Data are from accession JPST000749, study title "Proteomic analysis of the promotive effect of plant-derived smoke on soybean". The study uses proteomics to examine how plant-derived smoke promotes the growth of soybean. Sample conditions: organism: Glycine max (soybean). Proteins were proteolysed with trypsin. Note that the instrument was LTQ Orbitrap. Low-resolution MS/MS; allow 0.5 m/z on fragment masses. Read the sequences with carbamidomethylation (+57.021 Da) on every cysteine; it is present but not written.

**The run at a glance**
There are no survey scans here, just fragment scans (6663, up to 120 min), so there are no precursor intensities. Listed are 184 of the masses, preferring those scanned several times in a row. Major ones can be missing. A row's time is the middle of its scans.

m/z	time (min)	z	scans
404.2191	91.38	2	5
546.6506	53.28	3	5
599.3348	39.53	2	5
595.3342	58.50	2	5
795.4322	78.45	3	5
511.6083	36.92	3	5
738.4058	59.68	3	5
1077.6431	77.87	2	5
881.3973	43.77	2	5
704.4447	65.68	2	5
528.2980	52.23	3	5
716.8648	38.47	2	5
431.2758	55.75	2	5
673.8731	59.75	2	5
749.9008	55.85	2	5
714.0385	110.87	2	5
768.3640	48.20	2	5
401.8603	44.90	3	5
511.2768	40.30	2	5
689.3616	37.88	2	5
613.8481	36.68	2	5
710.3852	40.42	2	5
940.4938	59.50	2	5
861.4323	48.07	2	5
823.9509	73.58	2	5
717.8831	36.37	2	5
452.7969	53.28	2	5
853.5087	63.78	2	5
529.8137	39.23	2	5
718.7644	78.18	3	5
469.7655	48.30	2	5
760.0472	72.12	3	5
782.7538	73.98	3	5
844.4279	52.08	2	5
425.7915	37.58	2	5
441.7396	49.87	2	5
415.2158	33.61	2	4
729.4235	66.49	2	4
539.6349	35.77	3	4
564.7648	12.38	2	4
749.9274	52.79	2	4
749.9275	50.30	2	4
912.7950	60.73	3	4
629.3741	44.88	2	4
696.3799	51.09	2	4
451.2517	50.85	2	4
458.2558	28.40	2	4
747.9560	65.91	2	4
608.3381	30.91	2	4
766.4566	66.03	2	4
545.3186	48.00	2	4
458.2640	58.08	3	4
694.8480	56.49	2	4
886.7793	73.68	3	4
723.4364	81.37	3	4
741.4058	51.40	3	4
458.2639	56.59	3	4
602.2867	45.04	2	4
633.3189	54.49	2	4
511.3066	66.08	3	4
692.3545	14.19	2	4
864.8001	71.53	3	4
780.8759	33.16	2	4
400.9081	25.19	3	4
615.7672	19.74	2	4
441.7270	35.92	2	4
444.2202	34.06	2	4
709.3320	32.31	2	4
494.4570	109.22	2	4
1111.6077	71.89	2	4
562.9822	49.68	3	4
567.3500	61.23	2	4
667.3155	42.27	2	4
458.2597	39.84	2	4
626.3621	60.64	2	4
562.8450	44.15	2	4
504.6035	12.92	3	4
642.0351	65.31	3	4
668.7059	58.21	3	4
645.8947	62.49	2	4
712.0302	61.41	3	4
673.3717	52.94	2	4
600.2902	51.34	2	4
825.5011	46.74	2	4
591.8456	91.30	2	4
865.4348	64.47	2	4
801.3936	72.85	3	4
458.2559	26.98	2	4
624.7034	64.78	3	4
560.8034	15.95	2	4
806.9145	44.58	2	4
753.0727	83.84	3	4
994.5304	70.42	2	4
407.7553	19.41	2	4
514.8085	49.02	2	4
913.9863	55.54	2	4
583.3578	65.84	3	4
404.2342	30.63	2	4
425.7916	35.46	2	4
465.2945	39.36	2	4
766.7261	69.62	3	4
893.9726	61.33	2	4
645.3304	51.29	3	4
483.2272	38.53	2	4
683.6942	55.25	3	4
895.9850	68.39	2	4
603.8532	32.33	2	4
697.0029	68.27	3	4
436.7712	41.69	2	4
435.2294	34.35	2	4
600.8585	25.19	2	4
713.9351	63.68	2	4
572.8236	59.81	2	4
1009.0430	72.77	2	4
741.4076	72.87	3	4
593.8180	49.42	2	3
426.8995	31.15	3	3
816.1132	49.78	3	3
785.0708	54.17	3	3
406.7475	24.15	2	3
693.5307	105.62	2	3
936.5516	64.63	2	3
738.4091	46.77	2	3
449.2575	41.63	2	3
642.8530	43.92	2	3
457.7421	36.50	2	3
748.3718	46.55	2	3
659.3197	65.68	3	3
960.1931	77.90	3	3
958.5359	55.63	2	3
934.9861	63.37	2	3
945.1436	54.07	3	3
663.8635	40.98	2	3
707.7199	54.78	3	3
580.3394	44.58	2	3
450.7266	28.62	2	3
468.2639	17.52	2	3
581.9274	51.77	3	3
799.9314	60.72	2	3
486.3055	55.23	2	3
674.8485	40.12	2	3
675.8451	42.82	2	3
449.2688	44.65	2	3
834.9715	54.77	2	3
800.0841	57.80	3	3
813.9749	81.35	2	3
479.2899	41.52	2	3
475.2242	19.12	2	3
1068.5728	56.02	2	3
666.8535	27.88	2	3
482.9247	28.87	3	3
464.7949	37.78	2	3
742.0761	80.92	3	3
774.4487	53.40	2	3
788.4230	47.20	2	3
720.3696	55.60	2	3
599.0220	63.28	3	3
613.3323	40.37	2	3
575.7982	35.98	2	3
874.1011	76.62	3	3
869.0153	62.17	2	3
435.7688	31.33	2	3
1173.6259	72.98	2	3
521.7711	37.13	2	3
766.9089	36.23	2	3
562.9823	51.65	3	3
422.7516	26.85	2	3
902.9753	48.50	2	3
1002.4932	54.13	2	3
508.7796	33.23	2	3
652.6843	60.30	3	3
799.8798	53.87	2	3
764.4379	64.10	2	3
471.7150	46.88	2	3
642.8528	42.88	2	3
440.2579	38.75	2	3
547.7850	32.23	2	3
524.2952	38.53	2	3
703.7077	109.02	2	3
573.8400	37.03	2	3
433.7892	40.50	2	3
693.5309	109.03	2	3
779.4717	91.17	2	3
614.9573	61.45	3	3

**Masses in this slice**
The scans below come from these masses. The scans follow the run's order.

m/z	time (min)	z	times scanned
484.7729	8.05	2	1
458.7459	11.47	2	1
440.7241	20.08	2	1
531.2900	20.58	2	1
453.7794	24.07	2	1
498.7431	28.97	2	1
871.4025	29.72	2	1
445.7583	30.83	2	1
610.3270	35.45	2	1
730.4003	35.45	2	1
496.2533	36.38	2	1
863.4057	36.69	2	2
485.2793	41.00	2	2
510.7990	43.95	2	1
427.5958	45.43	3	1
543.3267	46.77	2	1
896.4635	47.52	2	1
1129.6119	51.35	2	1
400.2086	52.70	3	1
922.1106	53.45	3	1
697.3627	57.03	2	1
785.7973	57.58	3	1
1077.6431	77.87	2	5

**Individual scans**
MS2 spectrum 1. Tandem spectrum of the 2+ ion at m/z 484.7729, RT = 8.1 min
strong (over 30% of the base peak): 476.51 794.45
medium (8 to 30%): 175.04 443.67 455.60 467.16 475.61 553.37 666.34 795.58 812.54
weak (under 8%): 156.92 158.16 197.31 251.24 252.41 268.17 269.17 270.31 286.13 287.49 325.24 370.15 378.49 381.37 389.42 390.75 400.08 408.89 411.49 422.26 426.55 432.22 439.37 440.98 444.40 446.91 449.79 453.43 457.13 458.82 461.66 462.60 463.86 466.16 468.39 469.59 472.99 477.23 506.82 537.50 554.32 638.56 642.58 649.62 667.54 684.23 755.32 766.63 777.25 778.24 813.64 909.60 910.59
Call: RGPQNLQR
Posterior probability: 90%
Alternative assignments: n/a
Marked peaks: 158.16: y1-NH3; 175.04: y1; 286.13: y2-NH3; 439.37: b4; 475.61: p-H2O^2; 553.37: b5; 554.32: b5+i; 666.34: b6; 755.32: y6; 794.45: b7; 795.58: b7+i; 812.54: y7; 813.64: y7+i

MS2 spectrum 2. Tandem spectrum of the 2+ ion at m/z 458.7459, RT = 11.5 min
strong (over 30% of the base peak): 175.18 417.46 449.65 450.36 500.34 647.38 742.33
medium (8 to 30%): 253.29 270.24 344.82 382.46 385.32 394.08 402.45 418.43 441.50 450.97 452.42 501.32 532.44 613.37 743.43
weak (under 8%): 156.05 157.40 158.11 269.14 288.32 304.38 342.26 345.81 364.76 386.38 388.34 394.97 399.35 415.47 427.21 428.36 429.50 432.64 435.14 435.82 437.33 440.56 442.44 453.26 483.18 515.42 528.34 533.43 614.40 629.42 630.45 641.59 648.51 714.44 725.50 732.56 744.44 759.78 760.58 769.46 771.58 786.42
Call: no reliable match

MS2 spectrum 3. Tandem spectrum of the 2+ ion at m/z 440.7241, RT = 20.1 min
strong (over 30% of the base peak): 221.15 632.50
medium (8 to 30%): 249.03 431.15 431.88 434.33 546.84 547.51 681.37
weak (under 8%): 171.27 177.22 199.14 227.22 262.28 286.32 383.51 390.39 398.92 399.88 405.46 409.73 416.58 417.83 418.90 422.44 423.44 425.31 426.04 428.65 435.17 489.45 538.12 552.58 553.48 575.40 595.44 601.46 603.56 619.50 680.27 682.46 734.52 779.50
Call: TFGEALDK
Posterior probability: 98%
Alternative assignments: n/a
Marked peaks: 221.15: a2; 249.03: b2; 431.88: p-H2O^2; 632.50: y6

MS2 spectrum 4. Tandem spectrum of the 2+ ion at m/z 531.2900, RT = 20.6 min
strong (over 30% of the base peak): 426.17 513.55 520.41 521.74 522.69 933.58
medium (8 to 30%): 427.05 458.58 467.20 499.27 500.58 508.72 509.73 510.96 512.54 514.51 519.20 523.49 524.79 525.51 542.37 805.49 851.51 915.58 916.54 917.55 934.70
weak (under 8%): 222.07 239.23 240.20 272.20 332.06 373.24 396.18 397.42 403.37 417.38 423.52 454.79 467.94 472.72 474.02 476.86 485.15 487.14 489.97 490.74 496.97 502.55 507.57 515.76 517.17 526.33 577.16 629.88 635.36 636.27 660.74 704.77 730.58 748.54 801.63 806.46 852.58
Call: KQGLDFTPR
Posterior probability: 95%
Alternative assignments: n/a
Marked peaks: 239.23: b2-H2O; 272.20: y2; 373.24: y3; 467.20: y8^2; 520.41: y4; 522.69: p-H2O^2; 542.37: b5; 635.36: y5; 730.58: y6-H2O; 748.54: y6; 805.49: y7; 806.46: y7+i; 915.58: y8-H2O; 916.54: y8-NH3; 917.55: y8-NH3+i; 933.58: y8; 934.70: y8+i

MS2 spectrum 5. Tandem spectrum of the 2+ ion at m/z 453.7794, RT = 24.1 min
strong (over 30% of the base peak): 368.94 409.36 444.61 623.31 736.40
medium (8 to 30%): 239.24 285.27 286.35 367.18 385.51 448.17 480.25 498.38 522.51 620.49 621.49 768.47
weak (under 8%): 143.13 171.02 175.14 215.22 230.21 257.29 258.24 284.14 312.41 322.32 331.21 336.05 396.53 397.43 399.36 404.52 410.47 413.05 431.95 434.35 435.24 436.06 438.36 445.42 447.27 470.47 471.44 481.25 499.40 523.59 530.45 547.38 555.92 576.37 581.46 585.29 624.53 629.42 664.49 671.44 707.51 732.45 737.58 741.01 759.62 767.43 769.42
Call: VAITIPHR
Posterior probability: 99%
Alternative assignments: n/a
Marked peaks: 143.13: a2; 175.14: y1; 284.14: b3; 367.18: b4-H2O or b7^2; 368.94: y6^2; 385.51: b4; 409.36: y3; 410.47: y3+i; 444.61: p-H2O^2; 480.25: b5-H2O; 481.25: b5-H2O+i; 498.38: b5; 499.40: b5+i; 522.51: y4; 523.59: y4+i; 623.31: y5; 732.45: b7; 736.40: y6; 737.58: y6+i

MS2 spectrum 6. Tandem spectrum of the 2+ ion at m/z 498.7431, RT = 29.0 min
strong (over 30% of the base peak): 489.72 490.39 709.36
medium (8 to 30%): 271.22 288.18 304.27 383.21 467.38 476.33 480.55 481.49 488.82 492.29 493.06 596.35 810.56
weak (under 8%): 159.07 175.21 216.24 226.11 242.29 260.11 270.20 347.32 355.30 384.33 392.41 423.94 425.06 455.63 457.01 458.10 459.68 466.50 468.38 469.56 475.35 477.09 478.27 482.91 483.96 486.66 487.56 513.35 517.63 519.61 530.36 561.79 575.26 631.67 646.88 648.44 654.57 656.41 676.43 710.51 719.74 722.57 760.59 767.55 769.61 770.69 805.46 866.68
Call: WTIEYER
Posterior probability: 99%
Alternative assignments: n/a
Marked peaks: 175.21: y1; 270.20: b2-H2O; 271.22: b2-NH3; 288.18: b2; 304.27: y2; 383.21: b3-H2O; 467.38: y3; 468.38: y3+i; 489.72: p-H2O^2; 530.36: b4; 596.35: y4; 709.36: y5; 710.51: y5+i; 810.56: y6

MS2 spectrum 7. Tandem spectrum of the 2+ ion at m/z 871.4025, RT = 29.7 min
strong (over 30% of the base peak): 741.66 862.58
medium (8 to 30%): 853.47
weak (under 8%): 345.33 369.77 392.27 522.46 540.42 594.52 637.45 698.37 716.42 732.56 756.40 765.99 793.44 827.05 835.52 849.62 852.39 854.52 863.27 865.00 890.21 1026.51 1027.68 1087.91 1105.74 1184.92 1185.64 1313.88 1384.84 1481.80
Call: FIPAEGTPEYDEM[Oxidation]VK
Posterior probability: 99%
Alternative assignments: n/a
Marked peaks: 522.46: y4; 637.45: y5; 716.42: b7; 732.56: y13-H2O^2; 741.66: y13^2; 862.58: p-H2O^2; 1026.51: y8; 1027.68: y8+i; 1105.74: b10

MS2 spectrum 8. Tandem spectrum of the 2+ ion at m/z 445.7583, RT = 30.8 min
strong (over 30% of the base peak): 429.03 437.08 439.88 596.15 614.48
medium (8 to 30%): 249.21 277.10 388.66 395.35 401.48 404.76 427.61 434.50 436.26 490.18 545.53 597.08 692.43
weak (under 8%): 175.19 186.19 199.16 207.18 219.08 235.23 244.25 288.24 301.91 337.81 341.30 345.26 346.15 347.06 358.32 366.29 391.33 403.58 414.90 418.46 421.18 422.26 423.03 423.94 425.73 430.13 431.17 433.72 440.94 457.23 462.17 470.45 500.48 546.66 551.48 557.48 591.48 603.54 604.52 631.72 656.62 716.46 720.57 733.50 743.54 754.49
Call: FENVILR
Posterior probability: 99%
Alternative assignments: n/a
Marked peaks: 175.19: y1; 249.21: a2; 277.10: b2; 288.24: y2; 391.33: b3; 401.48: y3; 437.08: p-H2O^2; 490.18: b4; 500.48: y4; 614.48: y5; 716.46: b6; 743.54: y6

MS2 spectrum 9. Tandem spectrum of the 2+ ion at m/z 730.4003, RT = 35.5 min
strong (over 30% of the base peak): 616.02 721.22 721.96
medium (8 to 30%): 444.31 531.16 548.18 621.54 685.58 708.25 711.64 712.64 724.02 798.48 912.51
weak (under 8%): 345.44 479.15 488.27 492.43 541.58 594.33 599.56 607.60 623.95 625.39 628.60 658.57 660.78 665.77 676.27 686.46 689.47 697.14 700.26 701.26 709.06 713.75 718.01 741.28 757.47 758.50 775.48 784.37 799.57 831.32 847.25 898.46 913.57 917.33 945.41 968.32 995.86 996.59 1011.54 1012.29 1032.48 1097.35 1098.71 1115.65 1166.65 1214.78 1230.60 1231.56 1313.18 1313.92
Call: SMTQNNVGALVVVK
Posterior probability: 99%
Alternative assignments: n/a
Marked peaks: 345.44: y3; 444.31: y4; 621.54: y12^2; 628.60: y6; 685.58: y7; 686.46: y7+i; 721.22: p-H2O^2; 757.47: b7-H2O; 775.48: b7; 1098.71: b11-NH3; 1115.65: b11; 1214.78: b12; 1313.92: b13

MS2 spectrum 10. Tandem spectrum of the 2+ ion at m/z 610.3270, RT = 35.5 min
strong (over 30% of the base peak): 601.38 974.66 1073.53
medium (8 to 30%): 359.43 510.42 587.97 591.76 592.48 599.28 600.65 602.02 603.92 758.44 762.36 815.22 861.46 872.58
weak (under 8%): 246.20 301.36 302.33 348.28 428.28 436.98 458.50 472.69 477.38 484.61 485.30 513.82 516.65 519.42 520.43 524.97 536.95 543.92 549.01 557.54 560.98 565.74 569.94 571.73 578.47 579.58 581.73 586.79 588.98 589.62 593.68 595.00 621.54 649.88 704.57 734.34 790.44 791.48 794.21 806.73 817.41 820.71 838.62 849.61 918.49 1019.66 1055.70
Call: [Acetyl]-GTFNHYVIVK
Posterior probability: 99%
Alternative assignments: n/a
Marked peaks: 246.20: y2; 348.28: b3; 359.43: y3; 458.50: y4; 510.42: y8^2; 560.98: y9^2; 599.28: b5; 601.38: p-H2O^2; 621.54: y5; 758.44: y6; 762.36: b6; 861.46: b7; 872.58: y7; 974.66: b8; 1019.66: y8; 1055.70: b9-H2O; 1073.53: b9

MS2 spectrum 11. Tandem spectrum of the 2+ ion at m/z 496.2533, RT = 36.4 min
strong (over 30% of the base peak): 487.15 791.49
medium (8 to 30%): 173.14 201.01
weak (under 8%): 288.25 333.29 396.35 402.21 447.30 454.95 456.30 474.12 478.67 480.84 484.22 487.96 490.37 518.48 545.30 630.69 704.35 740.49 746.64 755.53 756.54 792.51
Call: LSSAWNWK
Posterior probability: 60%
Alternative assignments: n/a
Marked peaks: 173.14: a2; 201.01: b2; 288.25: b3; 333.29: y2; 396.35: y6^2; 447.30: y3; 487.15: p-H2O^2; 545.30: b5; 704.35: y5; 791.49: y6; 792.51: y6+i

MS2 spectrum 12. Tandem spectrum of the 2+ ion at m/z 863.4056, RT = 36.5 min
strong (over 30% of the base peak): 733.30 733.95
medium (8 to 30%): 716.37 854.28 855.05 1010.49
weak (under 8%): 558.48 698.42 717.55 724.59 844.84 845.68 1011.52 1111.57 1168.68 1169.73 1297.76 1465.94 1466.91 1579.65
Relative to scan 7, the neutral mass is about 15.99 Da lighter. Shared peaks include scan 7's b7. Shifted by that mass, divided by the ion's charge: scan 7's y8 to 1010.49, y13^2 to 733.30.
Call: FIPAEGTPEYDEMVK
Posterior probability: 90%
Alternative assignments: n/a
Marked peaks: 558.48: b5; 698.42: b7-H2O; 716.37: b7; 717.55: b7+i; 724.59: y13-H2O^2; 733.30: y13^2; 854.28: p-H2O^2; 1010.49: y8; 1011.52: y8+i; 1111.57: y9; 1168.68: y10; 1169.73: y10+i; 1465.94: y13; 1466.91: y13+i; 1579.65: b14

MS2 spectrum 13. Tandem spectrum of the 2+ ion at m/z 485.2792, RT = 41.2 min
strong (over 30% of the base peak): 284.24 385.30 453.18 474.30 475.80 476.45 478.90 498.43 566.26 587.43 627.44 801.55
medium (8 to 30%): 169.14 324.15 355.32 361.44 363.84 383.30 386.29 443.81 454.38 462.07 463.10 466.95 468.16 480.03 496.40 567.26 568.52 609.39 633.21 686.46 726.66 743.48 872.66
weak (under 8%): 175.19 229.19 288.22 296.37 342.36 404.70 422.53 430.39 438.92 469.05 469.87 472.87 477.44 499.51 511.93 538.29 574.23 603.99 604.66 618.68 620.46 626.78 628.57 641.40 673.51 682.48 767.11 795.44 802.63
Call: PADVLLWR
Posterior probability: 90%
Alternative assignments: PADLVLWR (10%)
Marked peaks (best match): 169.14: b2; 175.19: y1; 284.24: b3; 355.32: a4; 383.30: b4; 474.30: y3; 475.80: p-H2O^2; 496.40: b5; 587.43: y4; 609.39: b6; 686.46: y5; 795.44: b7; 801.55: y6; 802.63: y6+i; 872.66: y7

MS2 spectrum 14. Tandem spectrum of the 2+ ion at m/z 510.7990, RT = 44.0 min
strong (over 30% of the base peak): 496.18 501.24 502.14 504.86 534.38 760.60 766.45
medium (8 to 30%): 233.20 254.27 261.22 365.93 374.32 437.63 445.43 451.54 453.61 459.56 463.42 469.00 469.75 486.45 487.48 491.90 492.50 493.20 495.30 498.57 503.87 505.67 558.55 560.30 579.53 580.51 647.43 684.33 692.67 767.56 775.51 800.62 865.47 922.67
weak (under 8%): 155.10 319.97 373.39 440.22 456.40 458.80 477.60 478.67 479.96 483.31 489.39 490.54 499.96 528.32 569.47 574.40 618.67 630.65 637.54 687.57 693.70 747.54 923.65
Call: FILLAMQGK
Posterior probability: 99%
Alternative assignments: n/a
Marked peaks: 233.20: a2; 261.22: b2; 374.32: b3; 437.63: y8^2; 463.42: y4; 487.48: b4; 502.14: p-H2O^2; 534.38: y5; 558.55: b5; 647.43: y6; 760.60: y7; 800.62: b7-NH3

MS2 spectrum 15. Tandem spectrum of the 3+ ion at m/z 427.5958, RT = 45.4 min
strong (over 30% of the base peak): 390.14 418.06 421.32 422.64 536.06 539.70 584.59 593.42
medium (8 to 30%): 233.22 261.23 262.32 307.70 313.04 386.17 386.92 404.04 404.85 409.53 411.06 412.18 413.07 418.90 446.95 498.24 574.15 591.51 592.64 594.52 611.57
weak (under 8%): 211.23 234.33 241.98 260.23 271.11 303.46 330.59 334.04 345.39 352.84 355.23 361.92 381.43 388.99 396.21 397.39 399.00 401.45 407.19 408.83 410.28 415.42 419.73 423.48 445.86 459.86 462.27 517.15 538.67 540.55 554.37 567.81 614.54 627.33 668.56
Call: LPFVPLPVDKR
Posterior probability: 99%
Alternative assignments: n/a
Marked peaks: 211.23: b2; 307.70: y5^2; 390.14: y10^3; 413.07: y7^2; 418.06: y3; 536.06: y9^2; 554.37: b5; 584.59: y10^2

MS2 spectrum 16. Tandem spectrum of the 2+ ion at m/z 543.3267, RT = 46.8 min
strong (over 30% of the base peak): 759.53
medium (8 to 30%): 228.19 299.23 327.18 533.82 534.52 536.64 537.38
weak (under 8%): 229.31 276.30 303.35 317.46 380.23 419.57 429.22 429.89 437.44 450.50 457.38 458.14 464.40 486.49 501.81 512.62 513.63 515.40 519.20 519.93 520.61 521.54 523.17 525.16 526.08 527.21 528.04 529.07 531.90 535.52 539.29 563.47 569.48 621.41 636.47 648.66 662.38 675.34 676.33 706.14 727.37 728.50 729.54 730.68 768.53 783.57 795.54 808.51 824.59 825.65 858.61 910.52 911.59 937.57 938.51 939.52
Call: GGIVPVLFQR
Posterior probability: 99%
Alternative assignments: n/a
Marked peaks: 228.19: b3; 299.23: a4; 303.35: y2; 327.18: b4; 534.52: p-H2O^2; 563.47: y4; 636.47: b7; 662.38: y5; 759.53: y6; 783.57: b8; 858.61: y7

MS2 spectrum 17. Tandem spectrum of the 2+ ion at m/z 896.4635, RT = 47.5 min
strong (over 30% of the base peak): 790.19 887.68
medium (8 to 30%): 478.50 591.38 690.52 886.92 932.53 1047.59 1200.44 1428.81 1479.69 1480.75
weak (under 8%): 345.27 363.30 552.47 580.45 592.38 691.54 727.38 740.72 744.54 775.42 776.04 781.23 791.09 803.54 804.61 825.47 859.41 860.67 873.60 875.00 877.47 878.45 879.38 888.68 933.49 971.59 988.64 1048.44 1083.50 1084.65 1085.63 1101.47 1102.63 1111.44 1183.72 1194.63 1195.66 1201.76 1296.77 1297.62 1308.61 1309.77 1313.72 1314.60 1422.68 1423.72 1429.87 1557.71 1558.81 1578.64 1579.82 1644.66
Call: IVVGNNFDEIVLDESK with an M+1 precursor
Posterior probability: 80%
Alternative assignments: VIVGNNFDEIVLDESK with an M+1 precursor (20%)
Marked peaks (best match): 345.27: y3-H2O; 363.30: y3; 478.50: y4; 580.45: b6-NH3; 591.38: y5; 592.38: y5+i; 690.52: y6; 691.54: y6+i; 727.38: b7-NH3; 744.54: b7; 790.19: y14^2; 803.54: y7; 804.61: y7+i; 859.41: b8; 886.92: p-H2O^2; 932.53: y8; 933.49: y8+i; 971.59: b9-NH3; 988.64: b9; 1047.59: y9; 1048.44: y9+i; 1083.50: b10-H2O; 1084.65: b10-NH3; 1085.63: b10-NH3+i; 1101.47: b10; 1102.63: b10+i; 1183.72: b11-NH3; 1194.63: y10; 1195.66: y10+i; 1200.44: b11; 1296.77: b12-NH3; 1308.61: y11; 1309.77: y11+i; 1313.72: b12; 1314.60: b12+i; 1422.68: y12; 1423.72: y12+i; 1428.81: b13; 1429.87: b13+i; 1479.69: y13; 1480.75: y13+i; 1557.71: b14; 1558.81: b14+i; 1644.66: b15

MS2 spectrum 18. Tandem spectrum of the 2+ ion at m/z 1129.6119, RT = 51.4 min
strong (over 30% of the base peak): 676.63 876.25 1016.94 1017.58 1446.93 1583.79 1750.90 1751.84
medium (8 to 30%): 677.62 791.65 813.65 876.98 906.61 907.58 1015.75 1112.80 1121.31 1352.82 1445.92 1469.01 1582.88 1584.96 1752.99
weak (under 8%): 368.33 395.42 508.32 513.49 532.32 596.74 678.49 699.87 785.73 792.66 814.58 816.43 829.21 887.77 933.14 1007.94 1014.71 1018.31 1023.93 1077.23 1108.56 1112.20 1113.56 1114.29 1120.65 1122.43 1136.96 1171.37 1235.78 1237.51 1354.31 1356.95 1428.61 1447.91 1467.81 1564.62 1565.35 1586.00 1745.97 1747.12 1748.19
Call: LIPAIPAHPLLTDDDYPQIR
Posterior probability: 99%
Alternative assignments: n/a
Marked peaks: 395.42: b4; 508.32: b5; 513.49: y4; 676.63: b7 or y5; 785.73: a8; 791.65: y6; 792.66: y6+i; 813.65: b8; 814.58: b8+i; 876.25: y15^2; 906.61: y7; 1016.94: y18^2; 1023.93: b10; 1120.65: p-H2O^2; 1136.96: b11; 1235.78: y10; 1352.82: b13; 1445.92: y12; 1467.81: b14; 1582.88: y13; 1583.79: y13+i; 1745.97: b16; 1747.12: b16+i; 1750.90: y15; 1751.84: y15+i

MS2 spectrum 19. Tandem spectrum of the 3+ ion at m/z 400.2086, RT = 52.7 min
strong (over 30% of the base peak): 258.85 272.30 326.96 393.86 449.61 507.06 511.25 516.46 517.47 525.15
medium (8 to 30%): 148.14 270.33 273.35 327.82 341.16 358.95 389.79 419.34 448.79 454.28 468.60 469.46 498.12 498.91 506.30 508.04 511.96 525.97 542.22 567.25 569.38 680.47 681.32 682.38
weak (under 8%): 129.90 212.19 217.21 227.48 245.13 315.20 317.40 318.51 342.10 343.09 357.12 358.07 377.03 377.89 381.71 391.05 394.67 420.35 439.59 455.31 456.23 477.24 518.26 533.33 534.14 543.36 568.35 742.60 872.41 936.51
Call: none found

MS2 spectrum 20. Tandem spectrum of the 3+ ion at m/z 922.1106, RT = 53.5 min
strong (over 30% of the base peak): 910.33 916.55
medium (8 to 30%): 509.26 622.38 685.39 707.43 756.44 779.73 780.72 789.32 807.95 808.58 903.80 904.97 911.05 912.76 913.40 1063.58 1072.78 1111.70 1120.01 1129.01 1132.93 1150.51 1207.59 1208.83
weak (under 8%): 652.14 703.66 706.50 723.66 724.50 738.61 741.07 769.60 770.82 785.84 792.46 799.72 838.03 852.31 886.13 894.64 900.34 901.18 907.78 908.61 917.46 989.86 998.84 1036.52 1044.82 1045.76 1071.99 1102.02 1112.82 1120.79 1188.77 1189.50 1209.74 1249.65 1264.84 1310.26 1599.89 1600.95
Call: HTGPGILSMANAGPGTNGSQFFICTTK
Posterior probability: 99%
Alternative assignments: n/a
Marked peaks: 509.26: y4; 622.38: y5; 789.32: b17^2; 807.95: y15^2; 916.55: y7; 917.46: y7+i; 1071.99: b22^2; 1120.01: b23-NH3^2 or b23-H2O^2; 1129.01: b23^2; 1150.51: b12; 1207.59: b13; 1208.83: b24^2

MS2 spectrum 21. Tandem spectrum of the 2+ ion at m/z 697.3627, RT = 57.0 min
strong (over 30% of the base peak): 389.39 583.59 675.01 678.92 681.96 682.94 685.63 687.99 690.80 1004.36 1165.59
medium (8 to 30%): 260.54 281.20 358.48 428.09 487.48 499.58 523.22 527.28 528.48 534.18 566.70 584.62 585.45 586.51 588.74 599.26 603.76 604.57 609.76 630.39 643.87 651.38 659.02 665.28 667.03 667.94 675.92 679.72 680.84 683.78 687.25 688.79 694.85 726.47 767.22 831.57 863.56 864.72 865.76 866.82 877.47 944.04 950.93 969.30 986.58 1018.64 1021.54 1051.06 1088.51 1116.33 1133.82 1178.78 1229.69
Call: NLFNDWTIELK with an M+1 precursor
Posterior probability: 98%
Alternative assignments: n/a
Marked peaks: 260.54: y2; 389.39: y3; 583.59: y9^2; 586.51: b5-H2O or y5-NH3; 687.99: p-H2O^2; 986.58: b8-H2O; 1004.36: b8; 1018.64: y8; 1133.82: b9; 1165.59: y9; 1229.69: b10-NH3

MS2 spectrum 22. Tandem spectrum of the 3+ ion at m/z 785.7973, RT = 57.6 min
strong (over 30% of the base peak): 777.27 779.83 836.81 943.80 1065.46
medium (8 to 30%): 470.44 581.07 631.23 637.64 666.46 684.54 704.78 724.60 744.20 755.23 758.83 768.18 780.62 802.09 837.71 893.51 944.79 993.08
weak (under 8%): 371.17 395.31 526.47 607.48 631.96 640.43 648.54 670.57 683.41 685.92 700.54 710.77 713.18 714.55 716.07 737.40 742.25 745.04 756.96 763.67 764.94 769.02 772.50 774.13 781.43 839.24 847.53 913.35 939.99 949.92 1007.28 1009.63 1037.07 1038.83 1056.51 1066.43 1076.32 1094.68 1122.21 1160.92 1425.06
Call: LLGSVTIANGGVLPNIHQTLLPK
Posterior probability: 99%
Alternative assignments: n/a
Marked peaks: 470.44: y4 or b5; 581.07: y10^2; 637.64: y11^2; 666.46: b7-H2O; 684.54: b7; 744.20: y14^2; 779.83: p-H2O^3; 836.81: y16^2 or y7; 943.80: y18^2 or b19^2; 993.08: y19^2; 1065.46: y21^2; 1160.92: y10

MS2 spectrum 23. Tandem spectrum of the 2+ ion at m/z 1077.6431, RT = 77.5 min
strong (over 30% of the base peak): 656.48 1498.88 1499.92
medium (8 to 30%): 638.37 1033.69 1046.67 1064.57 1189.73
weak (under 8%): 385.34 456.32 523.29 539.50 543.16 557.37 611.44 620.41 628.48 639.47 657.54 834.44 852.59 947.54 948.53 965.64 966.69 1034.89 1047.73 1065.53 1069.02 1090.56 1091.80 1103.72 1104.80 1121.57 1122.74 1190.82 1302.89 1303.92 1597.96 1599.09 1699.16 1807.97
Call: ALGVDTVPVLVGPVTYLLLSK
Posterior probability: 90%
Alternative assignments: n/a
Marked peaks: 456.32: b5; 557.37: b6; 638.37: b7-H2O; 639.47: b7-H2O+i; 656.48: b7; 657.54: b7+i; 852.59: b9; 947.54: b10-H2O; 948.53: b10-H2O+i; 965.64: b10; 966.69: b10+i; 1033.69: y9; 1046.67: b11-H2O; 1047.73: b11-H2O+i; 1064.57: b11; 1065.53: b11+i; 1090.56: y10; 1103.72: b12-H2O; 1104.80: b12-H2O+i; 1121.57: b12; 1122.74: b12+i; 1189.73: y11; 1302.89: y12; 1303.92: y12+i; 1498.88: y14; 1499.92: y14+i

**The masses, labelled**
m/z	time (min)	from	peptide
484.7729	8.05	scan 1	RGPQNLQR
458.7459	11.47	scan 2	no label
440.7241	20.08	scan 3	TFGEALDK
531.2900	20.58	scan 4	KQGLDFTPR
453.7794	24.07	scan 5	VAITIPHR
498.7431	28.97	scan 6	WTIEYER
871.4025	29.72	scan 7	FIPAEGTPEYDEM[Oxidation]VK
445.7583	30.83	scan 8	FENVILR
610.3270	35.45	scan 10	[Acetyl]-GTFNHYVIVK
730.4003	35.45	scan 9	SMTQNNVGALVVVK
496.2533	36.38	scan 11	LSSAWNWK (uncertain)
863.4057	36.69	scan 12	FIPAEGTPEYDEMVK
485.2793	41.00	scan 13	PADVLLWR
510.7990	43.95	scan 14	FILLAMQGK
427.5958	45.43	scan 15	LPFVPLPVDKR
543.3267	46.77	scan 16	GGIVPVLFQR
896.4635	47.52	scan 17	IVVGNNFDEIVLDESK with an M+1 precursor (uncertain)
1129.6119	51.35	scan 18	LIPAIPAHPLLTDDDYPQIR
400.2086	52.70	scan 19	no label
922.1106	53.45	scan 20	HTGPGILSMANAGPGTNGSQFFICTTK
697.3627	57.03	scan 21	NLFNDWTIELK with an M+1 precursor
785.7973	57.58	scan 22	LLGSVTIANGGVLPNIHQTLLPK
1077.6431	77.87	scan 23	ALGVDTVPVLVGPVTYLLLSK